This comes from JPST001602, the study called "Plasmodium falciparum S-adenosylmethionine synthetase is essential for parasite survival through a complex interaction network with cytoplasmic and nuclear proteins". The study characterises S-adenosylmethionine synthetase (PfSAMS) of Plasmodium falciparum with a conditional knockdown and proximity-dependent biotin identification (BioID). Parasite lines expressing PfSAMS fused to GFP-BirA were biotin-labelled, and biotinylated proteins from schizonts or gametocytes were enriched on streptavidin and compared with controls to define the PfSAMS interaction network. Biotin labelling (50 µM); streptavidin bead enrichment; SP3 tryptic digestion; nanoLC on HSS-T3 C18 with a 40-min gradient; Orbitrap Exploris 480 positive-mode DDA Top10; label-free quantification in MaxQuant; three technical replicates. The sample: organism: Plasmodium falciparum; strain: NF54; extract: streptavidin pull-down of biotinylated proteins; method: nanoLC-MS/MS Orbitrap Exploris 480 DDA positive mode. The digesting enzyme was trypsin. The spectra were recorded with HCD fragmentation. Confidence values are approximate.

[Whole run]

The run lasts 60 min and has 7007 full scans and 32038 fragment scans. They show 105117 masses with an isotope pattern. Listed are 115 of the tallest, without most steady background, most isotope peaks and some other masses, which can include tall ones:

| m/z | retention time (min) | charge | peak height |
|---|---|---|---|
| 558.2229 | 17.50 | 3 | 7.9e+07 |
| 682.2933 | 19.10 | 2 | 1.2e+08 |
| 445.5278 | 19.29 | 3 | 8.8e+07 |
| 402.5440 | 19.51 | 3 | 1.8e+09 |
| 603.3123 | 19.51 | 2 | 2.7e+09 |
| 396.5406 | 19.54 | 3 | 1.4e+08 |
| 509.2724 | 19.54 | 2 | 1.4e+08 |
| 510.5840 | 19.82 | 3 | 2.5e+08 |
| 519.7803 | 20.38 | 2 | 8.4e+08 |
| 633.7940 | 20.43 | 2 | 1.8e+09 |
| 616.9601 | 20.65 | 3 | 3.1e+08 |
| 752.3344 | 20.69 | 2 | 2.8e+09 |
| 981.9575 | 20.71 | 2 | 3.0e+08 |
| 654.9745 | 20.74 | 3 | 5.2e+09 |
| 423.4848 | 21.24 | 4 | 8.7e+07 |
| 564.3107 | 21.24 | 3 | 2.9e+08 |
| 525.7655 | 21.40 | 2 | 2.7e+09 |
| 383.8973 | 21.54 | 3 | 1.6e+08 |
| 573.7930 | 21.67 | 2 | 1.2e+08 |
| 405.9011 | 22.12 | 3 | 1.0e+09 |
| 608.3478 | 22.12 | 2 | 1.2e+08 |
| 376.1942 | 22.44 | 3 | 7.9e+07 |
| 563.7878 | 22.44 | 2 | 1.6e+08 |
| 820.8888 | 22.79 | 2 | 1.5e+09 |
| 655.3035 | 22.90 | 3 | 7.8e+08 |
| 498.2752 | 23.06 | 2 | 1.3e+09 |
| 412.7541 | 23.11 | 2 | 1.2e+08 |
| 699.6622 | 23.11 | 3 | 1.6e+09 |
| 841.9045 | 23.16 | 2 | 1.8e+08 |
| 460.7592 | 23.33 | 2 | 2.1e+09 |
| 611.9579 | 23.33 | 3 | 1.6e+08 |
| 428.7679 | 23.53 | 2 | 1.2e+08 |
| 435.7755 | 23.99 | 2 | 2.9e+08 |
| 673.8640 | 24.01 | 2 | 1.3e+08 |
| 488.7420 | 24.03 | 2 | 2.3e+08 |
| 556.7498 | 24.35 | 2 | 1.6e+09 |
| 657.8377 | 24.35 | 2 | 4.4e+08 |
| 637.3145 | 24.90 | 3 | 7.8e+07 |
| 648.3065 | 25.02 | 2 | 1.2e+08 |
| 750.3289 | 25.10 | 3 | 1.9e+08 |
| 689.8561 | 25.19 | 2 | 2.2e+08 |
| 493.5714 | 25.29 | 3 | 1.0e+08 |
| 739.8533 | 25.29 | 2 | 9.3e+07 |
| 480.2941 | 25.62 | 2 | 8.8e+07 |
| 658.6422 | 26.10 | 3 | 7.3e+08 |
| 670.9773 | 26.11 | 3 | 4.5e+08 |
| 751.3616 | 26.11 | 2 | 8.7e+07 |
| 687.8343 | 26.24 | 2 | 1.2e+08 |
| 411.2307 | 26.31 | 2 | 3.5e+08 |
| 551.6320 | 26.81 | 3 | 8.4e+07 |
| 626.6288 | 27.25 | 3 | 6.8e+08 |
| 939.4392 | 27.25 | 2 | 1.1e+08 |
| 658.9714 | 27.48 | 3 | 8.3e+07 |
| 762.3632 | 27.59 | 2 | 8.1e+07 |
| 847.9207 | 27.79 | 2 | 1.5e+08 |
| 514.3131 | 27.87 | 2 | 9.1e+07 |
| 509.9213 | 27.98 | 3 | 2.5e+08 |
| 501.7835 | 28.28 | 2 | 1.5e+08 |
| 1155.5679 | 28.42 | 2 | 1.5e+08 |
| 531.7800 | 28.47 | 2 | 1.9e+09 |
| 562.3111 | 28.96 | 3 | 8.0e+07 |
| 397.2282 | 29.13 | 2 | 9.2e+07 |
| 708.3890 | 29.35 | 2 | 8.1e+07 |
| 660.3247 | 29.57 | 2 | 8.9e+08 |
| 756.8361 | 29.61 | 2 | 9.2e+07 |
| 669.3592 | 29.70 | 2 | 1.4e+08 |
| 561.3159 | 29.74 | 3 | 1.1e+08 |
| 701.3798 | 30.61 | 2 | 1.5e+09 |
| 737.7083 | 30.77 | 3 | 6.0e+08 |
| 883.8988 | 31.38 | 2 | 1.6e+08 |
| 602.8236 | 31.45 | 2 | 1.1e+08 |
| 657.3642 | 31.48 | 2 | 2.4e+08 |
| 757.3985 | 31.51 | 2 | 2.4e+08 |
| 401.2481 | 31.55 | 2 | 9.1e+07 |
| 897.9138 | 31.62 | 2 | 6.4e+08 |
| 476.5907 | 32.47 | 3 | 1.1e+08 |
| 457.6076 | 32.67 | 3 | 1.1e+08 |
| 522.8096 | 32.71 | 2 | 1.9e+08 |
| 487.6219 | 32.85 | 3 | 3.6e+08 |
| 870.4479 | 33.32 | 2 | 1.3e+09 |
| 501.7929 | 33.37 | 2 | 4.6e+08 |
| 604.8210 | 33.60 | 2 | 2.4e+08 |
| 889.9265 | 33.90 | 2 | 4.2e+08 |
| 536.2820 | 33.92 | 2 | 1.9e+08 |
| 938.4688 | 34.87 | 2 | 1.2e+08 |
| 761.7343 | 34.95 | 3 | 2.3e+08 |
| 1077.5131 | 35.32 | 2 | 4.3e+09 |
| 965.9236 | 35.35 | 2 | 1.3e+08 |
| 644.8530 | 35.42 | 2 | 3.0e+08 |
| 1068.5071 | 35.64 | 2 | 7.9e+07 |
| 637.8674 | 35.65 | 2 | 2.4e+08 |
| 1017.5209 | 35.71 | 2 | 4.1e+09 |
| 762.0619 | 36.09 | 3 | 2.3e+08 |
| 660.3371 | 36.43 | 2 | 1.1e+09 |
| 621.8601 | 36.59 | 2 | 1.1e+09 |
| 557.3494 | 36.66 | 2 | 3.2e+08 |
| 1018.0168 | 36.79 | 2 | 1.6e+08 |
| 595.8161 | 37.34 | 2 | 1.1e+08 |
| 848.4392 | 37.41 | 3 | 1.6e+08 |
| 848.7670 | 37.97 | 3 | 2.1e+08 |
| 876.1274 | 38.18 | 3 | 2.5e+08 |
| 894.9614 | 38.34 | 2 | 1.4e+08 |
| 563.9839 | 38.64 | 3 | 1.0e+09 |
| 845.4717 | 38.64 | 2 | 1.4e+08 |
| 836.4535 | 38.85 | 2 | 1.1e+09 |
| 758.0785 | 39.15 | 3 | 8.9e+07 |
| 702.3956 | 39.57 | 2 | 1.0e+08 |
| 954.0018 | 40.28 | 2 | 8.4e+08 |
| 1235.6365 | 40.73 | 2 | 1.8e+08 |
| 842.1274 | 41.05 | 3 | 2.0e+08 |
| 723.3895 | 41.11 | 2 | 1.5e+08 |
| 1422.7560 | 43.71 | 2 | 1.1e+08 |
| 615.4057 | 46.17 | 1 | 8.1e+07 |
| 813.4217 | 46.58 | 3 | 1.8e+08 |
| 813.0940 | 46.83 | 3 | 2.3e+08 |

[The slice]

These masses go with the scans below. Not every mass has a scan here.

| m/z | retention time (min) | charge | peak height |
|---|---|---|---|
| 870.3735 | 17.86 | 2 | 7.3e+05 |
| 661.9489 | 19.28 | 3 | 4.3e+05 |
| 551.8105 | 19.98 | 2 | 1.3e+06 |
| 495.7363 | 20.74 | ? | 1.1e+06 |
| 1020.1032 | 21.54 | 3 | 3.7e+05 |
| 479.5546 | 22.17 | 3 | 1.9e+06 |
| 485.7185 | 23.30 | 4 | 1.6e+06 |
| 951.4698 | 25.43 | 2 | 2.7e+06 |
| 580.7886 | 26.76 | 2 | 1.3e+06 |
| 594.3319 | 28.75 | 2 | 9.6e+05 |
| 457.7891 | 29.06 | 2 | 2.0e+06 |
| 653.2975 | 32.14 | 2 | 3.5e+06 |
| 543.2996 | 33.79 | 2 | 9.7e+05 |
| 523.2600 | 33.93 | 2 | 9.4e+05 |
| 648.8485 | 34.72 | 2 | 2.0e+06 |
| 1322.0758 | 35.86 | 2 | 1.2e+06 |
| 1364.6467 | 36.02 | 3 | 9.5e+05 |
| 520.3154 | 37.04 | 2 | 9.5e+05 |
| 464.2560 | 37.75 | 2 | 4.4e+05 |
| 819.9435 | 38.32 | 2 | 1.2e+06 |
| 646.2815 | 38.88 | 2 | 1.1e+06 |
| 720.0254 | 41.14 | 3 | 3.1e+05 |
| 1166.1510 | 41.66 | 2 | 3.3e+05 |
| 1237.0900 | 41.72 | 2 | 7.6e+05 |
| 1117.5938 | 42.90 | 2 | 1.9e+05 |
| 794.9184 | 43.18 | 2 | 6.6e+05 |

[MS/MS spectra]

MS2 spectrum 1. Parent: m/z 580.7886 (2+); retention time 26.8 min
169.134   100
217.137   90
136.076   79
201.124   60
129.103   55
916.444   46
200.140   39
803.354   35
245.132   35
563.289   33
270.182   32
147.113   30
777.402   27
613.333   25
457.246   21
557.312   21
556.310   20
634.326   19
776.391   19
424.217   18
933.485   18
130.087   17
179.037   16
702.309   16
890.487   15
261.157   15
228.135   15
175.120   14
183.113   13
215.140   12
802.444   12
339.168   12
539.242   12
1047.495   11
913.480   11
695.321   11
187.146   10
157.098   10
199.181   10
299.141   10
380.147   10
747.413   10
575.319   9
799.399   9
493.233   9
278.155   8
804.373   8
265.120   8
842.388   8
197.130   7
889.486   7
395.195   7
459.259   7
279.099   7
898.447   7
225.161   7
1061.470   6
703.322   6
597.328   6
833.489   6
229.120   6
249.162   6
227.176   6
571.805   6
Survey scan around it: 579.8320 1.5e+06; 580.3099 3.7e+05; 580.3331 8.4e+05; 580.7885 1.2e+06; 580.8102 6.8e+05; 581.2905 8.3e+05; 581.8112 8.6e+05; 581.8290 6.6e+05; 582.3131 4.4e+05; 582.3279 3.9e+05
Possible identities:
1) LMLTYDYNK (prob. 99%)
Annotation:
169.134   100 none
217.137   90 a2
136.076   79 imm Y
201.124   60 none
129.103   55 y1-18
916.444   46 y7
200.140   39 none
803.354   35 y6
245.132   35 b2
563.289   33 none
270.182   32 none
147.113   30 y1
777.402   27 none
613.333   25 none
457.246   21 none
557.312   21 none
556.310   20 none
634.326   19 none
776.391   19 none
424.217   18 y3
933.485   18 none
130.087   17 y1-17
179.037   16 none
702.309   16 y5
890.487   15 none
261.157   15 y2
228.135   15 none
175.120   14 none
183.113   13 none
215.140   12 none
802.444   12 none
339.168   12 none
539.242   12 y4
1047.495   11 y8
913.480   11 none
695.321   11 none
187.146   10 none
157.098   10 none
199.181   10 none
299.141   10 none
380.147   10 int TYD
747.413   10 none
575.319   9 none
799.399   9 none
493.233   9 int LTYD
278.155   8 none
804.373   8 none
265.120   8 none
842.388   8 none
197.130   7 none
889.486   7 none
395.195   7 none
459.259   7 b4
279.099   7 none
898.447   7 y7-18
225.161   7 none
1061.470   6 none
703.322   6 none
597.328   6 none
833.489   6 none
229.120   6 none
249.162   6 none
227.176   6 none
571.805   6 none

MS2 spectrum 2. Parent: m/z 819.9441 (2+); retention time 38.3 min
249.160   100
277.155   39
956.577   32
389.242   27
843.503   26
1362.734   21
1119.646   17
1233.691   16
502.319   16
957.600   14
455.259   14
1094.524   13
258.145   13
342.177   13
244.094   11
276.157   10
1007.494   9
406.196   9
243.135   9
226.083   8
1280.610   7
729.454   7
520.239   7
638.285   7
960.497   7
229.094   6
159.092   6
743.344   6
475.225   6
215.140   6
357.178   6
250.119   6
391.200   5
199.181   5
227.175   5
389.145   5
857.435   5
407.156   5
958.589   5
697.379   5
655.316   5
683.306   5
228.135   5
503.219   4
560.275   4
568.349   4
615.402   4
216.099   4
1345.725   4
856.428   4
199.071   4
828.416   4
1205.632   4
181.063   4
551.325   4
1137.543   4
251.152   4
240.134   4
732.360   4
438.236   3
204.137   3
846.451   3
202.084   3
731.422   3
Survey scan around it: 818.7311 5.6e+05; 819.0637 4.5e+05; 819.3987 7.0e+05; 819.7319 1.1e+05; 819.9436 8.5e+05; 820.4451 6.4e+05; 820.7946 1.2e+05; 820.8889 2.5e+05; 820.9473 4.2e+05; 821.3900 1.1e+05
Possible identities:
1) YLENYINNLILEK (prob. 99%)
Annotation:
249.160   100 a2
277.155   39 b2
956.577   32 y8
389.242   27 y3
843.503   26 y7
1362.734   21 y11
1119.646   17 y9
1233.691   16 y10
502.319   16 y4
957.600   14 none
455.259   14 int INNL
1094.524   13 none
258.145   13 y2-18
342.177   13 int INN
244.094   11 int EN
276.157   10 y2
1007.494   9 none
406.196   9 b3
243.135   9 int LE
226.083   8 int EN-18
1280.610   7 none
729.454   7 y6
520.239   7 b4
638.285   7 none
960.497   7 none
229.094   6 int NN
159.092   6 none
743.344   6 none
475.225   6 none
215.140   6 int LE-28
357.178   6 int LEN
250.119   6 none
391.200   5 int NYI
199.181   5 int LI-28
227.175   5 int LI
389.145   5 int ENY-18
857.435   5 none
407.156   5 int ENY
958.589   5 none
697.379   5 none
655.316   5 none
683.306   5 b5
228.135   5 int IN
503.219   4 b4-17
560.275   4 none
568.349   4 none
615.402   4 y5
216.099   4 int EN-28
1345.725   4 b11-18
856.428   4 none
199.071   4 none
828.416   4 none
1205.632   4 none
181.063   4 none
551.325   4 y9-18^2
1137.543   4 b9
251.152   4 none
240.134   4 none
732.360   4 none
438.236   3 none
204.137   3 none
846.451   3 none
202.084   3 none
731.422   3 none

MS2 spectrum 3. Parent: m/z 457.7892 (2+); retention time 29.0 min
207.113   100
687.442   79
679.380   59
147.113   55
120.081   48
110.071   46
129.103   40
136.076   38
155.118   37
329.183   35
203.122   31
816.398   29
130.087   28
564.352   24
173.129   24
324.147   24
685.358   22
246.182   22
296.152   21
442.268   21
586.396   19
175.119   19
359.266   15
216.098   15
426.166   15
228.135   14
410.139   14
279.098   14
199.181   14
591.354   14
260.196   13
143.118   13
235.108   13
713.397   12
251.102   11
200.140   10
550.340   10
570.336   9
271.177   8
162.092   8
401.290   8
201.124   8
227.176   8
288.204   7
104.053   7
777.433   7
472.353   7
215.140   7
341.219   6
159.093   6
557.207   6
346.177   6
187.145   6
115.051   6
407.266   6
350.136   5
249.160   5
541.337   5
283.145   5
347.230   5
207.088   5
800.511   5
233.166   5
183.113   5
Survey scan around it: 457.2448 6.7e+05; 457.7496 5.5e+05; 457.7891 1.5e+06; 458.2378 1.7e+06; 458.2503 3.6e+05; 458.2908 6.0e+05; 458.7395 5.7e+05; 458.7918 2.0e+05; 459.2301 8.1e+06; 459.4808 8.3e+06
Possible identities:
1) GGITNILVK (prob. 99%)
Annotation:
207.113   100 none
687.442   79 y6
679.380   59 none
147.113   55 y1
120.081   48 none
110.071   46 none
129.103   40 y1-18
136.076   38 none
155.118   37 none
329.183   35 b4
203.122   31 none
816.398   29 none
130.087   28 y1-17
564.352   24 none
173.129   24 none
324.147   24 none
685.358   22 none
246.182   22 y2
296.152   21 none
442.268   21 int ITNI
586.396   19 y5
175.119   19 none
359.266   15 y3
216.098   15 none
426.166   15 none
228.135   14 b3
410.139   14 none
279.098   14 none
199.181   14 none
591.354   14 none
260.196   13 none
143.118   13 none
235.108   13 none
713.397   12 none
251.102   11 none
200.140   10 a3
550.340   10 none
570.336   9 none
271.177   8 none
162.092   8 none
401.290   8 none
201.124   8 none
227.176   8 none
288.204   7 none
104.053   7 none
777.433   7 none
472.353   7 y4
215.140   7 none
341.219   6 int NIL
159.093   6 none
557.207   6 none
346.177   6 none
187.145   6 none
115.051   6 b2
407.266   6 none
350.136   5 none
249.160   5 none
541.337   5 none
283.145   5 none
347.230   5 none
207.088   5 none
800.511   5 none
233.166   5 none
183.113   5 none

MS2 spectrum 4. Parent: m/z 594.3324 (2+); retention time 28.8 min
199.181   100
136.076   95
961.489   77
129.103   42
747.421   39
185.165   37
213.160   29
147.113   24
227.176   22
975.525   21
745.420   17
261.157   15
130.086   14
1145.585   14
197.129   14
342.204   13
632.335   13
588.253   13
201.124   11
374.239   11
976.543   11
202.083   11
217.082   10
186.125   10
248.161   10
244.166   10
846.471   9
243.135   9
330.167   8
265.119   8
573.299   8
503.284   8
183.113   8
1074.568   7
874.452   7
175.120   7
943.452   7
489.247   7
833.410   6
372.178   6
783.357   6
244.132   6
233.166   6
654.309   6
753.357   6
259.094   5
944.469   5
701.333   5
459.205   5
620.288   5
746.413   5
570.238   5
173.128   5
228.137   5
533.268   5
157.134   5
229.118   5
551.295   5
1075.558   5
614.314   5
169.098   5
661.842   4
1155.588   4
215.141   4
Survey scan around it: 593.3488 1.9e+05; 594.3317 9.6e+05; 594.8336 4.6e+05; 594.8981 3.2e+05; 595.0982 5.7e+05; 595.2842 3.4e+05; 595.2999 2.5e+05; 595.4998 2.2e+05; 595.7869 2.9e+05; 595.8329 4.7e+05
Possible identities:
1) LISELEELNK (prob. 99%)
Annotation:
199.181   100 a2
136.076   95 none
961.489   77 y8
129.103   42 y1-18
747.421   39 none
185.165   37 none
213.160   29 none
147.113   24 y1
227.176   22 b2
975.525   21 none
745.420   17 y6
261.157   15 y2
130.086   14 y1-17
1145.585   14 none
197.129   14 none
342.204   13 none
632.335   13 y5
588.253   13 none
201.124   11 none
374.239   11 y3
976.543   11 none
202.083   11 none
217.082   10 none
186.125   10 none
248.161   10 none
244.166   10 none
846.471   9 none
243.135   9 none
330.167   8 int ISE
265.119   8 none
573.299   8 none
503.284   8 y4
183.113   8 none
1074.568   7 y9
874.452   7 y7
175.120   7 none
943.452   7 none
489.247   7 none
833.410   6 none
372.178   6 int ELE
783.357   6 none
244.132   6 y2-17
233.166   6 none
654.309   6 none
753.357   6 none
259.094   5 none
944.469   5 y8-17
701.333   5 none
459.205   5 none
620.288   5 none
746.413   5 none
570.238   5 none
173.128   5 none
228.137   5 none
533.268   5 none
157.134   5 none
229.118   5 none
551.295   5 none
1075.558   5 none
614.314   5 y5-18
169.098   5 none
661.842   4 none
1155.588   4 none
215.141   4 none

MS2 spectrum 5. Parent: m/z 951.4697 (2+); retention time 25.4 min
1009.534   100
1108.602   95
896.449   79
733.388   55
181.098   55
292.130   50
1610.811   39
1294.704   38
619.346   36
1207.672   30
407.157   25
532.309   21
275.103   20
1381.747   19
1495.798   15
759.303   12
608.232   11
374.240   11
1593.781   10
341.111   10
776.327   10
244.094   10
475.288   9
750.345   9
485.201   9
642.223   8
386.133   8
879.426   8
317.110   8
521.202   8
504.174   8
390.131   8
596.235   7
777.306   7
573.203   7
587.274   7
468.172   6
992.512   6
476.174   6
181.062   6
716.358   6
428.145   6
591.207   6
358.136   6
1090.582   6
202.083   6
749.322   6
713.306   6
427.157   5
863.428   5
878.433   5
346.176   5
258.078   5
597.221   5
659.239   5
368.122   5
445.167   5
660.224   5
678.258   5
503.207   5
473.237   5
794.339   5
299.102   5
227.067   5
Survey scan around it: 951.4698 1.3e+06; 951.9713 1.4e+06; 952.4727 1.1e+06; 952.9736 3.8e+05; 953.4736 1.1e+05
Possible identities:
1) YQDNSSVVLYNSGTNIK (prob. 99%)
Annotation:
1009.534   100 y9
1108.602   95 y10
896.449   79 y8
733.388   55 y7
181.098   55 none
292.130   50 b2
1610.811   39 y15
1294.704   38 y12
619.346   36 y6
1207.672   30 y11
407.157   25 b3
532.309   21 y5
275.103   20 b2-17
1381.747   19 y13
1495.798   15 y14
759.303   12 none
608.232   11 b5
374.240   11 y3
1593.781   10 y15-17
341.111   10 none
776.327   10 b7-18
244.094   10 int QD
475.288   9 y4
750.345   9 none
485.201   9 none
642.223   8 none
386.133   8 none
879.426   8 y8-17
317.110   8 int DNS
521.202   8 b4
504.174   8 b4-17
390.131   8 b3-17
596.235   7 none
777.306   7 b7-17
573.203   7 none
587.274   7 none
468.172   6 none
992.512   6 y9-17
476.174   6 none
181.062   6 none
716.358   6 y7-17
428.145   6 none
591.207   6 b5-17
358.136   6 int QDN
1090.582   6 y10-18
202.083   6 int NS
749.322   6 none
713.306   6 none
427.157   5 none
863.428   5 none
878.433   5 y8-18
346.176   5 none
258.078   5 none
597.221   5 none
659.239   5 none
368.122   5 none
445.167   5 int QDNS
660.224   5 none
678.258   5 none
503.207   5 none
473.237   5 none
794.339   5 b7
299.102   5 int DNS-18
227.067   5 none

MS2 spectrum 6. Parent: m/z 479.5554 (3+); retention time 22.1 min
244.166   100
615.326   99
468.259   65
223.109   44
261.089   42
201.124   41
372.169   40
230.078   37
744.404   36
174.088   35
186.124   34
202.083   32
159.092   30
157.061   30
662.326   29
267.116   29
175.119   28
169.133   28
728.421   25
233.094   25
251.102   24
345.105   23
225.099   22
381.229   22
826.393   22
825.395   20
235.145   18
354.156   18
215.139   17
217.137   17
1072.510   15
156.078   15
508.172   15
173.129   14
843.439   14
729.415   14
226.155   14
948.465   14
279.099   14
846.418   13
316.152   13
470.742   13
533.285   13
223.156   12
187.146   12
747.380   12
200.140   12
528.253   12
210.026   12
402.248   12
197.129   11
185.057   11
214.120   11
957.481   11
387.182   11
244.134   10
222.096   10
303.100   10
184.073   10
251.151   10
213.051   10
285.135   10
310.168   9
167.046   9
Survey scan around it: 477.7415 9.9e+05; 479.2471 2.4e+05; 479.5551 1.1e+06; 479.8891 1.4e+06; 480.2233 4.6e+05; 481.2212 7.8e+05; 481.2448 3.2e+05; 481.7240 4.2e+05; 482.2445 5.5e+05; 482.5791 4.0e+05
Possible identities:
1) NSYDNDLFSHPK (prob. 99%)
Annotation:
244.166   100 y2
615.326   99 y5
468.259   65 y4
223.109   44 none
261.089   42 none
201.124   41 none
372.169   40 int FSH
230.078   37 none
744.404   36 none
174.088   35 a2
186.124   34 none
202.083   32 b2
159.092   30 none
157.061   30 none
662.326   29 none
267.116   29 none
175.119   28 none
169.133   28 none
728.421   25 y6
233.094   25 none
251.102   24 none
345.105   23 int DND
225.099   22 none
381.229   22 y3
826.393   22 none
825.395   20 none
235.145   18 none
354.156   18 int FSH-18
215.139   17 none
217.137   17 none
1072.510   15 y9
156.078   15 none
508.172   15 int YDND
173.129   14 none
843.439   14 y7
729.415   14 none
226.155   14 y2-18
948.465   14 none
279.099   14 none
846.418   13 none
316.152   13 none
470.742   13 none
533.285   13 none
223.156   12 none
187.146   12 none
747.380   12 none
200.140   12 none
528.253   12 y9-17^2
210.026   12 none
402.248   12 none
197.129   11 none
185.057   11 b2-17
214.120   11 none
957.481   11 y8
387.182   11 none
244.134   10 none
222.096   10 none
303.100   10 none
184.073   10 b2-18
251.151   10 none
213.051   10 none
285.135   10 none
310.168   9 none
167.046   9 none

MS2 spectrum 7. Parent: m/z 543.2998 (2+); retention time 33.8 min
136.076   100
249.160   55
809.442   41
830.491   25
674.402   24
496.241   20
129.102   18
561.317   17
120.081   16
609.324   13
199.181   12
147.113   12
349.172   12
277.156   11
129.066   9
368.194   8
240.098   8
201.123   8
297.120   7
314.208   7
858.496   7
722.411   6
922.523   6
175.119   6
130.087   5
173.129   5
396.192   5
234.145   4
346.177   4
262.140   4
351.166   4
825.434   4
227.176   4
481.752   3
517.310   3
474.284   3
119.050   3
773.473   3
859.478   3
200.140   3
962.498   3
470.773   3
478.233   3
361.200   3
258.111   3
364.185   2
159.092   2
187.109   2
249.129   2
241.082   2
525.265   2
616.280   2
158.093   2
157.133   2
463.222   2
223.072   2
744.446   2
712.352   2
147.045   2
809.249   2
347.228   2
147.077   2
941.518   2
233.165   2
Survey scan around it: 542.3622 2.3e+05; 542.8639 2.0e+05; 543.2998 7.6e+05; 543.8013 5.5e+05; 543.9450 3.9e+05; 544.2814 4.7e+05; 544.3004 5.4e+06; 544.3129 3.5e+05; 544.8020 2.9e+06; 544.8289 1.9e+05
Possible identities:
1) YLSIIFSDK (prob. 99%)
Annotation:
136.076   100 imm Y
249.160   55 a2
809.442   41 y7
830.491   25 none
674.402   24 none
496.241   20 y4
129.102   18 y1-18
561.317   17 none
120.081   16 imm F
609.324   13 y5
199.181   12 int II-28
147.113   12 y1
349.172   12 y3
277.156   11 b2
129.066   9 none
368.194   8 none
240.098   8 none
201.123   8 int LS
297.120   7 none
314.208   7 int LSI
858.496   7 none
722.411   6 y6
922.523   6 y8
175.119   6 none
130.087   5 y1-17
173.129   5 int LS-28
396.192   5 none
234.145   4 none
346.177   4 b3-18
262.140   4 y2
351.166   4 none
825.434   4 none
227.176   4 int II
481.752   3 none
517.310   3 none
474.284   3 none
119.050   3 none
773.473   3 none
859.478   3 none
200.140   3 none
962.498   3 none
470.773   3 none
478.233   3 y4-18
361.200   3 none
258.111   3 none
364.185   2 b3
159.092   2 none
187.109   2 none
249.129   2 none
241.082   2 none
525.265   2 none
616.280   2 none
158.093   2 none
157.133   2 none
463.222   2 int IFSD
223.072   2 none
744.446   2 none
712.352   2 none
147.045   2 none
809.249   2 none
347.228   2 none
147.077   2 none
941.518   2 none
233.165   2 none

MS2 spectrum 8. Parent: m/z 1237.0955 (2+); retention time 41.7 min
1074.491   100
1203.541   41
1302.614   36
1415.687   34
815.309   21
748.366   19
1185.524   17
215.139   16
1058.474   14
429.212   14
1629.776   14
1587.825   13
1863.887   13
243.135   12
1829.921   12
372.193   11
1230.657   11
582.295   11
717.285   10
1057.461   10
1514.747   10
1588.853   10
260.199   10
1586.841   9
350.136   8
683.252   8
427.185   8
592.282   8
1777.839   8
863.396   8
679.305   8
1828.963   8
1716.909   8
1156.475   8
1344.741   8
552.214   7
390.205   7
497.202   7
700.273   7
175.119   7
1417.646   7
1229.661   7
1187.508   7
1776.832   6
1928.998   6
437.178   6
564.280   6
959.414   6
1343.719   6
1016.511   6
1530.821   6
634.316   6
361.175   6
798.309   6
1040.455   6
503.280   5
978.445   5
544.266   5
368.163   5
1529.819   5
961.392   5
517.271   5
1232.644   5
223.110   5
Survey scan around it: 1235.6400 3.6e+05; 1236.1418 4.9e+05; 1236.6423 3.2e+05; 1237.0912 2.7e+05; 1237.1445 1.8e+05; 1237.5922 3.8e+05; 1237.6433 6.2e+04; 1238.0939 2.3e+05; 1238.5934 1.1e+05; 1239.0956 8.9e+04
Possible identities:
1) EIFGYSFDVLVEPNDNMQDIK (prob. 90%)
Annotation:
1074.491   100 y9
1203.541   41 y10
1302.614   36 y11
1415.687   34 y12
815.309   21 none
748.366   19 y6
1185.524   17 y10-18
215.139   16 a2
1058.474   14 b9
429.212   14 b4-18
1629.776   14 y14
1587.825   13 none
1863.887   13 y16
243.135   12 b2
1829.921   12 none
372.193   11 b3-18
1230.657   11 none
582.295   11 none
717.285   10 none
1057.461   10 y9-17
1514.747   10 y13
1588.853   10 none
260.199   10 y2
1586.841   9 none
350.136   8 int SFD
683.252   8 none
427.185   8 none
592.282   8 b5-18
1777.839   8 y15 isotope
863.396   8 y7
679.305   8 b6-18
1828.963   8 none
1716.909   8 none
1156.475   8 none
1344.741   8 none
552.214   7 none
390.205   7 b3
497.202   7 none
700.273   7 int PNDNMQ
175.119   7 none
1417.646   7 none
1229.661   7 none
1187.508   7 none
1776.832   6 y15
1928.998   6 none
437.178   6 none
564.280   6 none
959.414   6 b8
1343.719   6 none
1016.511   6 none
1530.821   6 none
634.316   6 y5
361.175   6 none
798.309   6 none
1040.455   6 b9-18
503.280   5 y4
978.445   5 none
544.266   5 none
368.163   5 int FGY
1529.819   5 none
961.392   5 none
517.271   5 none
1232.644   5 none
223.110   5 none

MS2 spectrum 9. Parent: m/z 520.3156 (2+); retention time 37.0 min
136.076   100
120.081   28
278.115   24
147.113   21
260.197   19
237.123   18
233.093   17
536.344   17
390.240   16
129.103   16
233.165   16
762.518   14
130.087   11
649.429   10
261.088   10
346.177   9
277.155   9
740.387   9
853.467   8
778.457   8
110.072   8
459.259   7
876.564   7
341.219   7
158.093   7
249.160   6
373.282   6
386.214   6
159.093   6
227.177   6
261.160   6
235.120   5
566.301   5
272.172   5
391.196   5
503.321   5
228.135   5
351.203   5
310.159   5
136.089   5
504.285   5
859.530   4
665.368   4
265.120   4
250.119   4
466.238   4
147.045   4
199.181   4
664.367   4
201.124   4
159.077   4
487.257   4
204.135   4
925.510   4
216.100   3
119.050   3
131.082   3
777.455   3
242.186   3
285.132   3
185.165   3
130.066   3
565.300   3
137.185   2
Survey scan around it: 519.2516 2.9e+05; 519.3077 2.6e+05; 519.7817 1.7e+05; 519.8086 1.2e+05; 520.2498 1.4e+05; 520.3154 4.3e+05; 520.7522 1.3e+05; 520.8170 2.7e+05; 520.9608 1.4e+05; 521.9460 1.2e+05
Possible identities:
1) YNLLYIIK (prob. 50%)
2) YNIIYLLK (prob. 50%)
These differ only by I and L, which have the same mass.
Annotation for the first candidate:
136.076   100 imm Y
120.081   28 none
278.115   24 b2
147.113   21 y1
260.197   19 y2
237.123   18 none
233.093   17 none
536.344   17 y4
390.240   16 int LLY
129.103   16 y1-18
233.165   16 none
762.518   14 y6
130.087   11 y1-17
649.429   10 y5
261.088   10 b2-17
346.177   9 none
277.155   9 int LY
740.387   9 none
853.467   8 none
778.457   8 none
110.072   8 none
459.259   7 none
876.564   7 y7
341.219   7 int NLL
158.093   7 none
249.160   6 int LY-28
373.282   6 y3
386.214   6 none
159.093   6 none
227.177   6 int LL
261.160   6 none
235.120   5 none
566.301   5 none
272.172   5 none
391.196   5 b3
503.321   5 int LLYI
228.135   5 int NL
351.203   5 none
310.159   5 none
136.089   5 none
504.285   5 b4
859.530   4 y7-17
665.368   4 none
265.120   4 none
250.119   4 a2
466.238   4 none
147.045   4 none
199.181   4 int LL-28
664.367   4 none
201.124   4 none
159.077   4 none
487.257   4 b4-17
204.135   4 none
925.510   4 none
216.100   3 none
119.050   3 none
131.082   3 none
777.455   3 none
242.186   3 y2-18
285.132   3 none
185.165   3 none
130.066   3 none
565.300   3 none
137.185   2 none

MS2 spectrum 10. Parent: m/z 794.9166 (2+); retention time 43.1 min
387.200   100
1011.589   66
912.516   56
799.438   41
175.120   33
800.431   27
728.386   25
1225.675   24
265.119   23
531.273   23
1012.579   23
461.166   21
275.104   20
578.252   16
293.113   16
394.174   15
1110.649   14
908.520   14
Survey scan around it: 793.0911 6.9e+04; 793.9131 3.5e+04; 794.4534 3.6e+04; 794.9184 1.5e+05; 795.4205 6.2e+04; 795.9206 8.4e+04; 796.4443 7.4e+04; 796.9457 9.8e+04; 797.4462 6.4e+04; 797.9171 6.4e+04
Possible identities:
1) EYADVVIAILDPDR (prob. 99%)
Annotation:
387.200   100 y3
1011.589   66 y9
912.516   56 y8
799.438   41 y7
175.120   33 y1
800.431   27 none
728.386   25 y6
1225.675   24 y11
265.119   23 a2
531.273   23 none
1012.579   23 none
461.166   21 b4-18
275.104   20 b2-18
578.252   16 b5
293.113   16 b2
394.174   15 none
1110.649   14 y10
908.520   14 none

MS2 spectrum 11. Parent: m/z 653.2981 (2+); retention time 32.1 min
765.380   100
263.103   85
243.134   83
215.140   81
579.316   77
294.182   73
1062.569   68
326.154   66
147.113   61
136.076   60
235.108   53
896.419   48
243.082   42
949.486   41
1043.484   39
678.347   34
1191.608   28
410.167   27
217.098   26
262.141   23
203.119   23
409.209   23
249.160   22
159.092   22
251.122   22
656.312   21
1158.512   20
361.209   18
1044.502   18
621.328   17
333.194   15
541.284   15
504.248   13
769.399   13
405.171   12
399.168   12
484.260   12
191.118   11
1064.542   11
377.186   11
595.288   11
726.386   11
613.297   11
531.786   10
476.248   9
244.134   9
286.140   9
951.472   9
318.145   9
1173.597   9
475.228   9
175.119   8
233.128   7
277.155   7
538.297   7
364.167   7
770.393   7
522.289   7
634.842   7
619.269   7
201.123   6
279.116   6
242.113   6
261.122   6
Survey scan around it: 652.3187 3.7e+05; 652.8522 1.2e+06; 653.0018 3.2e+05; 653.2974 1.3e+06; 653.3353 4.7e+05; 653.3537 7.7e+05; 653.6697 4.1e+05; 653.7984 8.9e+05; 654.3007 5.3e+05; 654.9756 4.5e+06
Possible identities:
1) FDFMSGPYVDK (prob. 99%)
Annotation:
765.380   100 y7
263.103   85 b2
243.134   83 none
215.140   81 none
579.316   77 none
294.182   73 none
1062.569   68 none
326.154   66 none
147.113   61 y1
136.076   60 imm Y
235.108   53 a2
896.419   48 y8
243.082   42 none
949.486   41 none
1043.484   39 y9
678.347   34 y6
1191.608   28 none
410.167   27 b3
217.098   26 none
262.141   23 y2
203.119   23 none
409.209   23 none
249.160   22 none
159.092   22 none
251.122   22 none
656.312   21 none
1158.512   20 y10
361.209   18 y3
1044.502   18 none
621.328   17 y5
333.194   15 none
541.284   15 none
504.248   13 none
769.399   13 none
405.171   12 none
399.168   12 none
484.260   12 none
191.118   11 none
1064.542   11 none
377.186   11 none
595.288   11 none
726.386   11 none
613.297   11 none
531.786   10 none
476.248   9 none
244.134   9 none
286.140   9 none
951.472   9 none
318.145   9 int GPY
1173.597   9 none
475.228   9 none
175.119   8 none
233.128   7 none
277.155   7 none
538.297   7 none
364.167   7 none
770.393   7 none
522.289   7 none
634.842   7 none
619.269   7 none
201.123   6 none
279.116   6 none
242.113   6 int SGP
261.122   6 none

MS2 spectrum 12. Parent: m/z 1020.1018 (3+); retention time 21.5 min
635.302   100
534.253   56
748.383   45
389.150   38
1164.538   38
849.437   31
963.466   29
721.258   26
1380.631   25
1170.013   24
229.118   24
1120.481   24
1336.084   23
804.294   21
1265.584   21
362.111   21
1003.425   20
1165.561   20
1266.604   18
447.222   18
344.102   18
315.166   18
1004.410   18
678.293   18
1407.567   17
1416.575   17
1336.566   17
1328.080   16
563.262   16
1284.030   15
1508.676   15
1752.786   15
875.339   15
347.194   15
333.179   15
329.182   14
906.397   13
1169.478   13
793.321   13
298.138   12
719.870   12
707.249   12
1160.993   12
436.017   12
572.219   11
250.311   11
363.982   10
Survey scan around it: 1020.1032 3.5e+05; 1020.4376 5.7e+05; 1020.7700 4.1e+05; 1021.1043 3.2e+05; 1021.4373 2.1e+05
Possible identities:
1) DIC[Carbamidomethyl]SNMVDDEKNEQDTSNNTITSNEGK (prob. 99%)
Annotation:
635.302   100 y6
534.253   56 y5
748.383   45 y7
389.150   38 b3
1164.538   38 y11
849.437   31 y8
963.466   29 y9
721.258   26 b6
1380.631   25 y13
1170.013   24 none
229.118   24 b2
1120.481   24 none
1336.084   23 none
804.294   21 none
1265.584   21 y12
362.111   21 int C[Carbamidomethyl]SN
1003.425   20 none
1165.561   20 none
1266.604   18 none
447.222   18 y4
344.102   18 int C[Carbamidomethyl]SN-18
315.166   18 y3-18
1004.410   18 none
678.293   18 none
1407.567   17 none
1416.575   17 none
1336.566   17 none
1328.080   16 none
563.262   16 none
1284.030   15 none
1508.676   15 y14
1752.786   15 none
875.339   15 none
347.194   15 none
333.179   15 y3
329.182   14 int NTI
906.397   13 none
1169.478   13 none
793.321   13 none
298.138   12 none
719.870   12 none
707.249   12 none
1160.993   12 y21-17^2
436.017   12 none
572.219   11 b5-18
250.311   11 none
363.982   10 none

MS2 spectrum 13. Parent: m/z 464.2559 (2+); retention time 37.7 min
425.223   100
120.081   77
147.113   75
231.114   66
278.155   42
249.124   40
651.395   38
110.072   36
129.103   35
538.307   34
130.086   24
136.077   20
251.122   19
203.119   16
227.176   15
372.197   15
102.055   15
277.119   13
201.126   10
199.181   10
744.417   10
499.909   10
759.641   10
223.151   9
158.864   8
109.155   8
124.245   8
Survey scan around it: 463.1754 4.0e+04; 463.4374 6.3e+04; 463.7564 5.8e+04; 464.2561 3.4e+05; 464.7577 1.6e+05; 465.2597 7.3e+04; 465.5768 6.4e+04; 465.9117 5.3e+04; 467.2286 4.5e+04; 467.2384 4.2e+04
Possible identities:
1) EFLIFMK (prob. 99%)
Annotation:
425.223   100 y3
120.081   77 imm F
147.113   75 y1
231.114   66 none
278.155   42 y2
249.124   40 a2
651.395   38 y5
110.072   36 none
129.103   35 y1-18
538.307   34 y4
130.086   24 y1-17
136.077   20 none
251.122   19 none
203.119   16 none
227.176   15 int LI
372.197   15 b3-18
102.055   15 a1
277.119   13 b2
201.126   10 none
199.181   10 int LI-28
744.417   10 none
499.909   10 none
759.641   10 none
223.151   9 none
158.864   8 none
109.155   8 none
124.245   8 none

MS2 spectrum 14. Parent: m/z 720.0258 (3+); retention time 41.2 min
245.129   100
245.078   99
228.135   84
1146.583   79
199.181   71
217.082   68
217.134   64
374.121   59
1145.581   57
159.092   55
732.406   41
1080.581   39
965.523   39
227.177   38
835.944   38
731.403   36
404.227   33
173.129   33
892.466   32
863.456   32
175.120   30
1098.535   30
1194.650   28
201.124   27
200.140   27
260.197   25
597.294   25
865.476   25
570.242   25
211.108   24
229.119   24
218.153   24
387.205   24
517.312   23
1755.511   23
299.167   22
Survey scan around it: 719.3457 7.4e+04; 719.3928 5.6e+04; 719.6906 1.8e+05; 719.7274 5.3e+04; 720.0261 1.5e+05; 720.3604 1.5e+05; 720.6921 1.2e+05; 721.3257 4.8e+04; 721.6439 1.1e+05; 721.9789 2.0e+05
Possible identities:
1) DEELFEQHGIDVIDIWAK via the M+1 peak (prob. 90%)
Annotation:
245.129   100 none
245.078   99 b2
228.135   84 none
1146.583   79 none
199.181   71 none
217.082   68 a2
217.134   64 none
374.121   59 b3
1145.581   57 none
159.092   55 imm W
732.406   41 none
1080.581   39 none
965.523   39 none
227.177   38 none
835.944   38 y14^2
731.403   36 none
404.227   33 y3
173.129   33 none
892.466   32 y15^2
863.456   32 none
175.120   30 none
1098.535   30 none
1194.650   28 none
201.124   27 y2-17
200.140   27 y2-18
260.197   25 none
597.294   25 none
865.476   25 none
570.242   25 none
211.108   24 none
229.119   24 none
218.153   24 y2
387.205   24 y3-17
517.312   23 y4
1755.511   23 none
299.167   22 none

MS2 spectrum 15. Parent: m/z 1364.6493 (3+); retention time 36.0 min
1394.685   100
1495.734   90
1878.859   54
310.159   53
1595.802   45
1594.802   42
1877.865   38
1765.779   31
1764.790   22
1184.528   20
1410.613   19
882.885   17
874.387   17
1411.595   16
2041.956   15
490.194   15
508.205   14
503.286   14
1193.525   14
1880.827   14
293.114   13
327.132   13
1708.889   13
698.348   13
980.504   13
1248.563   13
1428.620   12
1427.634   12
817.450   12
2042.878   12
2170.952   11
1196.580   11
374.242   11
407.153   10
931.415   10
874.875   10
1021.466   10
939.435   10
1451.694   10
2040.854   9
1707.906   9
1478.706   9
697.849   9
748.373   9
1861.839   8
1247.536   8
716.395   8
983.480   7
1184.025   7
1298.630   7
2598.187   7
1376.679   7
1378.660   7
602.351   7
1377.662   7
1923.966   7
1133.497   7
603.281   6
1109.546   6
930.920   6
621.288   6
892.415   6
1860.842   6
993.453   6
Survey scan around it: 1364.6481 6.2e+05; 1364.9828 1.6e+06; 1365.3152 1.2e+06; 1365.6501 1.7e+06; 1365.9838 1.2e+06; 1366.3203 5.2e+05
Possible identities: not identified

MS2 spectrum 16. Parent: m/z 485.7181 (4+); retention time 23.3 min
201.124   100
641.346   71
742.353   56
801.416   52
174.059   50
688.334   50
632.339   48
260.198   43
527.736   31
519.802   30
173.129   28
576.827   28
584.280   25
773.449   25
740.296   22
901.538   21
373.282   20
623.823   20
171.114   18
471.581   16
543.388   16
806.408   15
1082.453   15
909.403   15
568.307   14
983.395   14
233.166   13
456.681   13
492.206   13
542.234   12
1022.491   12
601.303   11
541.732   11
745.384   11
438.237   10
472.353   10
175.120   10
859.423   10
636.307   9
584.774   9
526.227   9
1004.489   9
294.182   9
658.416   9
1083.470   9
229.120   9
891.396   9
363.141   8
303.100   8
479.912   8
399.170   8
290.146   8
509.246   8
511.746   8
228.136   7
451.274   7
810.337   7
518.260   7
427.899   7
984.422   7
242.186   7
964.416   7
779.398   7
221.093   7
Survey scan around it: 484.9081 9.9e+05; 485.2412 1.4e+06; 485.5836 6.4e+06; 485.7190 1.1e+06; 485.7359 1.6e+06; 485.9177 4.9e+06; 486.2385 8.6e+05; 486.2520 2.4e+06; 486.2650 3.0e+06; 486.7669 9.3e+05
Possible identities:
1) LFTVSC[Carbamidomethyl]MHGDMDQKDR (prob. 90%)
Annotation:
201.124   100 none
641.346   71 none
742.353   56 none
801.416   52 none
174.059   50 none
688.334   50 none
632.339   48 none
260.198   43 none
527.736   31 none
519.802   30 none
173.129   28 none
576.827   28 none
584.280   25 none
773.449   25 none
740.296   22 y12^2
901.538   21 none
373.282   20 none
623.823   20 none
171.114   18 none
471.581   16 none
543.388   16 none
806.408   15 none
1082.453   15 none
909.403   15 none
568.307   14 none
983.395   14 none
233.166   13 a2
456.681   13 none
492.206   13 none
542.234   12 y9-18^2
1022.491   12 none
601.303   11 none
541.732   11 none
745.384   11 none
438.237   10 none
472.353   10 none
175.120   10 y1
859.423   10 none
636.307   9 none
584.774   9 none
526.227   9 none
1004.489   9 none
294.182   9 none
658.416   9 none
1083.470   9 y9-18
229.120   9 none
891.396   9 none
363.141   8 none
303.100   8 none
479.912   8 none
399.170   8 none
290.146   8 y2
509.246   8 none
511.746   8 none
228.136   7 none
451.274   7 none
810.337   7 none
518.260   7 none
427.899   7 none
984.422   7 none
242.186   7 none
964.416   7 y8
779.398   7 none
221.093   7 none

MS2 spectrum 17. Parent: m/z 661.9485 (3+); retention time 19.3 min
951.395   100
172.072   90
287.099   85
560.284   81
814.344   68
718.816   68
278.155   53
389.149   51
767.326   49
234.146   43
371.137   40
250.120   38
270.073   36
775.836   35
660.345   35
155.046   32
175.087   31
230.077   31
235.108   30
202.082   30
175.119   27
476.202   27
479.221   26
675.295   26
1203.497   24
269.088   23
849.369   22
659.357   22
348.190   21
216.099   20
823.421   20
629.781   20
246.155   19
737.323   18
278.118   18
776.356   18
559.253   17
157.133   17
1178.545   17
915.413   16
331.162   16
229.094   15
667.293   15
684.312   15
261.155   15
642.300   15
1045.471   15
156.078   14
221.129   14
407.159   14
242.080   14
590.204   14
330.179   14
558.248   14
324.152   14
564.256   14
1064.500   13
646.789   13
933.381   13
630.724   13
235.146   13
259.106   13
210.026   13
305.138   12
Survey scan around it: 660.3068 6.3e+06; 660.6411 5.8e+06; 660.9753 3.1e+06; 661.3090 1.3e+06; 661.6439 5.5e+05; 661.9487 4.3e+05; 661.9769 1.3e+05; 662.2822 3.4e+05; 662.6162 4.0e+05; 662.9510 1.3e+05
Possible identities:
1) GNDFNSGNNIHGDYMNSK (prob. 99%)
Annotation:
951.395   100 y8
172.072   90 b2
287.099   85 b3
560.284   81 none
814.344   68 y7
718.816   68 y13^2
278.155   53 none
389.149   51 none
767.326   49 y14-17^2
234.146   43 y2
371.137   40 none
250.120   38 none
270.073   36 b3-17
775.836   35 y14^2
660.345   35 none
155.046   32 b2-17
175.087   31 none
230.077   31 int ND
235.108   30 none
202.082   30 int NS
175.119   27 none
476.202   27 y8^2
479.221   26 y4
675.295   26 y12^2
1203.497   24 none
269.088   23 b3-18
849.369   22 y15^2
659.357   22 none
348.190   21 y3
216.099   20 none
823.421   20 none
629.781   20 none
246.155   19 none
737.323   18 none
278.118   18 none
776.356   18 none
559.253   17 none
157.133   17 none
1178.545   17 y10
915.413   16 none
331.162   16 y3-17
229.094   15 int NN
667.293   15 none
684.312   15 none
261.155   15 none
642.300   15 y5
1045.471   15 none
156.078   14 none
221.129   14 none
407.159   14 none
242.080   14 none
590.204   14 none
330.179   14 y3-18
558.248   14 none
324.152   14 none
564.256   14 none
1064.500   13 y9
646.789   13 y11^2
933.381   13 y8-18
630.724   13 none
235.146   13 none
259.106   13 a3
210.026   13 none
305.138   12 none

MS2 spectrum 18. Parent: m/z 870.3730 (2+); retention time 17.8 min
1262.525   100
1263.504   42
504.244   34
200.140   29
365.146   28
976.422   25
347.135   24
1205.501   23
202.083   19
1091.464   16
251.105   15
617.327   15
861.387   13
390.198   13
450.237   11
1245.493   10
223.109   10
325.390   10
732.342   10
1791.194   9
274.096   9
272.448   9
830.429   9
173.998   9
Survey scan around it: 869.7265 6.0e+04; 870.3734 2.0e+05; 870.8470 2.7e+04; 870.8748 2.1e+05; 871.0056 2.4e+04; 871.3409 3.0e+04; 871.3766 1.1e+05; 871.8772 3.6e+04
Possible identities:
1) YSNIGNDDEDINNEK (prob. 99%)
Annotation:
1262.525   100 y11
1263.504   42 none
504.244   34 y4
200.140   29 none
365.146   28 b3
976.422   25 y8
347.135   24 b3-18
1205.501   23 y10
202.083   19 int SN
1091.464   16 y9
251.105   15 b2
617.327   15 y5
861.387   13 y7
390.198   13 y3
450.237   11 none
1245.493   10 y11-17
223.109   10 a2
325.390   10 none
732.342   10 y6
1791.194   9 none
274.096   9 none
272.448   9 none
830.429   9 none
173.998   9 none

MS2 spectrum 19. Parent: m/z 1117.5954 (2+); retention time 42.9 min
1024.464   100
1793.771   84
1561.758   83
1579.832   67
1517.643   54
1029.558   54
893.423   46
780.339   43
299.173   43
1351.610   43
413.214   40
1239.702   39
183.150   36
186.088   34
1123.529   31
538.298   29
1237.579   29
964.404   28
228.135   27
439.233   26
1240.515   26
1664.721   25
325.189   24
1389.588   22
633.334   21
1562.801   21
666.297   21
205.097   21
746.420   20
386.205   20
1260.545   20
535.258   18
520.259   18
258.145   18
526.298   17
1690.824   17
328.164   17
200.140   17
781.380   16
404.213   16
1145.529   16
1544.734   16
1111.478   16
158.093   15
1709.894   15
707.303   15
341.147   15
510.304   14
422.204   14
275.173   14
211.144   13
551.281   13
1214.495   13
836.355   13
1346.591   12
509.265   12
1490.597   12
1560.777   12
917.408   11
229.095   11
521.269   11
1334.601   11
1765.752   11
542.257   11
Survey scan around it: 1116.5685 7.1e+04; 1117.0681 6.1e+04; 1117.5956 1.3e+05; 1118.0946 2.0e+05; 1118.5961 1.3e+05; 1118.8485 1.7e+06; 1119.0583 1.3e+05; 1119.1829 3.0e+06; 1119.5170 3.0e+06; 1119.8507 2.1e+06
Possible identities:
1) NALNIEPNEPLPWLINMQK (prob. 90%)
Annotation:
1024.464   100 none
1793.771   84 none
1561.758   83 none
1579.832   67 y13
1517.643   54 none
1029.558   54 y8
893.423   46 none
780.339   43 none
299.173   43 b3
1351.610   43 none
413.214   40 b4
1239.702   39 y10
183.150   36 none
186.088   34 b2
1123.529   31 none
538.298   29 none
1237.579   29 none
964.404   28 none
228.135   27 none
439.233   26 none
1240.515   26 none
1664.721   25 none
325.189   24 none
1389.588   22 none
633.334   21 y5
1562.801   21 y13-17
666.297   21 none
205.097   21 none
746.420   20 y6
386.205   20 none
1260.545   20 none
535.258   18 none
520.259   18 y4
258.145   18 y2-17
526.298   17 b5
1690.824   17 none
328.164   17 none
200.140   17 none
781.380   16 none
404.213   16 none
1145.529   16 none
1544.734   16 none
1111.478   16 none
158.093   15 a2
1709.894   15 none
707.303   15 none
341.147   15 int EPN
510.304   14 none
422.204   14 none
275.173   14 y2
211.144   13 none
551.281   13 int PNEPL
1214.495   13 none
836.355   13 none
1346.591   12 none
509.265   12 b5-17
1490.597   12 none
1560.777   12 none
917.408   11 none
229.095   11 none
521.269   11 none
1334.601   11 none
1765.752   11 none
542.257   11 none

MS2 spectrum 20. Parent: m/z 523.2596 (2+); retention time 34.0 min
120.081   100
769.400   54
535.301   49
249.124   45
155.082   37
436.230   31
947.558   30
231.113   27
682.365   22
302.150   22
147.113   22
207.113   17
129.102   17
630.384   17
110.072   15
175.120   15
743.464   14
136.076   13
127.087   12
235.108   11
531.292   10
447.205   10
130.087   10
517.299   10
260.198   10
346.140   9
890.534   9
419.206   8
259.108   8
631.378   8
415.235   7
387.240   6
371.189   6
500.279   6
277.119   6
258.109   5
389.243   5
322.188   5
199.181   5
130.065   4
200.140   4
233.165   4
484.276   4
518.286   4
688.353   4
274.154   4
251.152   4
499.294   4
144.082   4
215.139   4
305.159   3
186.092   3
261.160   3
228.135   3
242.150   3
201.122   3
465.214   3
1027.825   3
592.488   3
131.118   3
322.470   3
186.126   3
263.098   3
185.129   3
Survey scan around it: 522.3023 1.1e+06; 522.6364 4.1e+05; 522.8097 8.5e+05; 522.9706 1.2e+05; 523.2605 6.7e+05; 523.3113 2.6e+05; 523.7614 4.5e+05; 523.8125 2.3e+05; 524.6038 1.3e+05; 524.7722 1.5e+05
Possible identities:
1) EFSFVNFR (prob. 99%)
Annotation:
120.081   100 imm F
769.400   54 y6
535.301   49 y4
249.124   45 a2
155.082   37 none
436.230   31 y3
947.558   30 none
231.113   27 none
682.365   22 y5
302.150   22 none
147.113   22 none
207.113   17 int FS-28
129.102   17 none
630.384   17 none
110.072   15 none
175.120   15 y1
743.464   14 none
136.076   13 none
127.087   12 none
235.108   11 int FS
531.292   10 none
447.205   10 none
130.087   10 none
517.299   10 none
260.198   10 none
346.140   9 b3-18
890.534   9 none
419.206   8 y3-17
259.108   8 b2-18
631.378   8 none
415.235   7 none
387.240   6 none
371.189   6 none
500.279   6 none
277.119   6 b2
258.109   5 none
389.243   5 none
322.188   5 y2
199.181   5 none
130.065   4 none
200.140   4 none
233.165   4 none
484.276   4 none
518.286   4 none
688.353   4 none
274.154   4 none
251.152   4 none
499.294   4 none
144.082   4 none
215.139   4 none
305.159   3 y2-17
186.092   3 none
261.160   3 none
228.135   3 none
242.150   3 none
201.122   3 none
465.214   3 none
1027.825   3 none
592.488   3 none
131.118   3 none
322.470   3 none
186.126   3 none
263.098   3 none
185.129   3 none

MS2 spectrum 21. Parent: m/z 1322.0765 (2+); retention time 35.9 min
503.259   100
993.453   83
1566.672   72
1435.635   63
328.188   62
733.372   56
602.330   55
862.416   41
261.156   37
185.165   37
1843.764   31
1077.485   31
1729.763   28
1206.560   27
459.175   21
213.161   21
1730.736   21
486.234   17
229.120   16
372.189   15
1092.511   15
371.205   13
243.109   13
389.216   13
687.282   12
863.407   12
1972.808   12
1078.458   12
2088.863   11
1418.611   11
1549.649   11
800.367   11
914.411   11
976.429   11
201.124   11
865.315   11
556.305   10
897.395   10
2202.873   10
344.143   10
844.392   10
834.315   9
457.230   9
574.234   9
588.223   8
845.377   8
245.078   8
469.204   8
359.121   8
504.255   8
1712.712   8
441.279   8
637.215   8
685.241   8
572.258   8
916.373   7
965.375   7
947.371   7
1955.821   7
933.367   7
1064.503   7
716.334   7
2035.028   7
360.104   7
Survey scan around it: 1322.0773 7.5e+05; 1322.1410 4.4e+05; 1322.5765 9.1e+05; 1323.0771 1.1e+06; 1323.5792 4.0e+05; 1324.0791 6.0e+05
Possible identities:
1) VIDLDDENYMNDNVMEMVNQNK (prob. 99%)
Annotation:
503.259   100 y4
993.453   83 y8
1566.672   72 y13
1435.635   63 y12
328.188   62 b3
733.372   56 y6
602.330   55 y5
862.416   41 y7
261.156   37 y2
185.165   37 a2
1843.764   31 y15
1077.485   31 b9
1729.763   28 y14
1206.560   27 y10
459.175   21 int DLDD
213.161   21 b2
1730.736   21 none
486.234   17 y4-17
229.120   16 int ID
372.189   15 y3-17
1092.511   15 y9
371.205   13 y3-18
243.109   13 int NQ
389.216   13 y3
687.282   12 none
863.407   12 none
1972.808   12 y16
1078.458   12 none
2088.863   11 none
1418.611   11 y12-17
1549.649   11 y13-17
800.367   11 b7
914.411   11 b8
976.429   11 y8-17
201.124   11 int ID-28
865.315   11 none
556.305   10 b5
897.395   10 b8-17
2202.873   10 y18
344.143   10 int DLD
844.392   10 y7-18
834.315   9 none
457.230   9 int IDLD
574.234   9 none
588.223   8 none
845.377   8 y7-17
245.078   8 int DE
469.204   8 none
359.121   8 int DEN
504.255   8 none
1712.712   8 y14-17
441.279   8 b4
637.215   8 none
685.241   8 none
572.258   8 none
916.373   7 none
965.375   7 none
947.371   7 none
1955.821   7 y16-17
933.367   7 none
1064.503   7 none
716.334   7 y6-17
2035.028   7 none
360.104   7 int DDE

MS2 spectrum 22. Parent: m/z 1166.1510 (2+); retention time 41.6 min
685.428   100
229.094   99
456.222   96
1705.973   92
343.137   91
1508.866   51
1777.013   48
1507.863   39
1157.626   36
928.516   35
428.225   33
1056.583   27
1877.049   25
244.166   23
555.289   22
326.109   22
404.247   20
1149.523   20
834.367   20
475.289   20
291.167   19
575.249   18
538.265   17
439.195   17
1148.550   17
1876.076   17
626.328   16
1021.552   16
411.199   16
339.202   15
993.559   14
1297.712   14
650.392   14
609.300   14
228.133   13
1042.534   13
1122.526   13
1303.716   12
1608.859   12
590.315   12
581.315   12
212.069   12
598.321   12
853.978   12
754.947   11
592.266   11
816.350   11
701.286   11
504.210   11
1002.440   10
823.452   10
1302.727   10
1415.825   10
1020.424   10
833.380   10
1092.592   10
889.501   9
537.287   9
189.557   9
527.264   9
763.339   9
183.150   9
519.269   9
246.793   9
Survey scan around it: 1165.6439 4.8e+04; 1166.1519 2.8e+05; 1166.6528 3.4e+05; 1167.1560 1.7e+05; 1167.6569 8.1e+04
Possible identities:
1) NNNIVAPTPIQIQGWPIALSGK (prob. 99%)
Annotation:
685.428   100 y7
229.094   99 b2
456.222   96 b4
1705.973   92 y16
343.137   91 b3
1508.866   51 y14 isotope
1777.013   48 y17
1507.863   39 y14
1157.626   36 p-17^2
928.516   35 y9
428.225   33 a4
1056.583   27 y10
1877.049   25 none
244.166   23 none
555.289   22 b5
326.109   22 b3-17
404.247   20 y4
1149.523   20 none
834.367   20 none
475.289   20 y5
291.167   19 y3
575.249   18 none
538.265   17 b5-17
439.195   17 b4-17
1148.550   17 none
1876.076   17 y18
626.328   16 b6
1021.552   16 none
411.199   16 none
339.202   15 int PIQ
993.559   14 none
1297.712   14 y12
650.392   14 int PTPIQI
609.300   14 b6-17
228.133   13 int NI
1042.534   13 none
1122.526   13 none
1303.716   12 none
1608.859   12 none
590.315   12 none
581.315   12 none
212.069   12 b2-17
598.321   12 none
853.978   12 none
754.947   11 none
592.266   11 none
816.350   11 none
701.286   11 none
504.210   11 none
1002.440   10 none
823.452   10 none
1302.727   10 none
1415.825   10 none
1020.424   10 none
833.380   10 none
1092.592   10 none
889.501   9 none
537.287   9 b5-18
189.557   9 none
527.264   9 none
763.339   9 none
183.150   9 none
519.269   9 none
246.793   9 none

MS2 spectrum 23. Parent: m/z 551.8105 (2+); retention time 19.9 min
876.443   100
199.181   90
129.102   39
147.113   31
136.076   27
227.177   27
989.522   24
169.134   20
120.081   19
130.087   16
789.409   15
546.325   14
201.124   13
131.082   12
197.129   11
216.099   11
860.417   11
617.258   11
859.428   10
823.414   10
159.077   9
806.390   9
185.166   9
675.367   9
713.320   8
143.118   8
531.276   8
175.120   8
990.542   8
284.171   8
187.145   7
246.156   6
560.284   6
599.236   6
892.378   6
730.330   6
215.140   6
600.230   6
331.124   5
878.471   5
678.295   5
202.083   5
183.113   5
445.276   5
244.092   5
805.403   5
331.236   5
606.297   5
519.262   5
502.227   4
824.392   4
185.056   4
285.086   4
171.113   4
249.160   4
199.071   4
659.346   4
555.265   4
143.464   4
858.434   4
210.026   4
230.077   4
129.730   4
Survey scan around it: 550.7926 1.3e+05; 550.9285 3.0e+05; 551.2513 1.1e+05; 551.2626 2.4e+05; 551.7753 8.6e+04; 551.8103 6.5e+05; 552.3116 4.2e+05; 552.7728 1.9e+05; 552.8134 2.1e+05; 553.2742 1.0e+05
Possible identities:
1) ILSNETNAIK (prob. 99%)
Annotation:
876.443   100 y8
199.181   90 a2
129.102   39 y1-18
147.113   31 y1
136.076   27 none
227.177   27 b2
989.522   24 y9
169.134   20 none
120.081   19 none
130.087   16 y1-17
789.409   15 y7
546.325   14 y5
201.124   13 int LS
131.082   12 none
197.129   11 none
216.099   11 int TN
860.417   11 none
617.258   11 none
859.428   10 none
823.414   10 none
159.077   9 none
806.390   9 none
185.166   9 none
675.367   9 y6
713.320   8 none
143.118   8 none
531.276   8 none
175.120   8 none
990.542   8 none
284.171   8 none
187.145   7 none
246.156   6 none
560.284   6 none
599.236   6 none
892.378   6 none
730.330   6 none
215.140   6 none
600.230   6 none
331.124   5 int SNE
878.471   5 none
678.295   5 none
202.083   5 int SN
183.113   5 int LS-18
445.276   5 y4
244.092   5 int NE
805.403   5 none
331.236   5 y3
606.297   5 none
519.262   5 none
502.227   4 none
824.392   4 none
185.056   4 none
285.086   4 none
171.113   4 none
249.160   4 none
199.071   4 none
659.346   4 none
555.265   4 none
143.464   4 none
858.434   4 y8-18
210.026   4 none
230.077   4 none
129.730   4 none

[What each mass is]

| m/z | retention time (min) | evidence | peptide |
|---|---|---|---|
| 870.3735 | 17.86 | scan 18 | YSNIGNDDEDINNEK |
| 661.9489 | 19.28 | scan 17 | GNDFNSGNNIHGDYMNSK |
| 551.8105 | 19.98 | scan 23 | ILSNETNAIK |
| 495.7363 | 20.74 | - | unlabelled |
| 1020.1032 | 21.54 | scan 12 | DIC[Carbamidomethyl]SNMVDDEKNEQDTSNNTITSNEGK |
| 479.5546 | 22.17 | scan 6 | NSYDNDLFSHPK |
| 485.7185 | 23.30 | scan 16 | LFTVSC[Carbamidomethyl]MHGDMDQKDR |
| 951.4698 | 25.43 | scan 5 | YQDNSSVVLYNSGTNIK |
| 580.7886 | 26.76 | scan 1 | LMLTYDYNK |
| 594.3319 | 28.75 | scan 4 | LISELEELNK |
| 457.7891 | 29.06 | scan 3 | GGITNILVK |
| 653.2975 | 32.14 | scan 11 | FDFMSGPYVDK |
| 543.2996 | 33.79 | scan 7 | YLSIIFSDK |
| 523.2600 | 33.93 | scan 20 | EFSFVNFR |
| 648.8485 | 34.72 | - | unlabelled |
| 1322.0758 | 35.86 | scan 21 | VIDLDDENYMNDNVMEMVNQNK |
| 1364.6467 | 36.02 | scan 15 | unlabelled |
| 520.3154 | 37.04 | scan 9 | YNLLYIIK (I or L uncertain) |
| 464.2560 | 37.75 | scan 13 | EFLIFMK |
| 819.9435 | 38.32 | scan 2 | YLENYINNLILEK |
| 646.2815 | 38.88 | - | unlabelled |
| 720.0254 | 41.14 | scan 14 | DEELFEQHGIDVIDIWAK via the M+1 peak |
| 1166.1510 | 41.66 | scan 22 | NNNIVAPTPIQIQGWPIALSGK |
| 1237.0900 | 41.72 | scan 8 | EIFGYSFDVLVEPNDNMQDIK |
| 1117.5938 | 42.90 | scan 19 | NALNIEPNEPLPWLINMQK |
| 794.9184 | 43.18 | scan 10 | EYADVVIAILDPDR |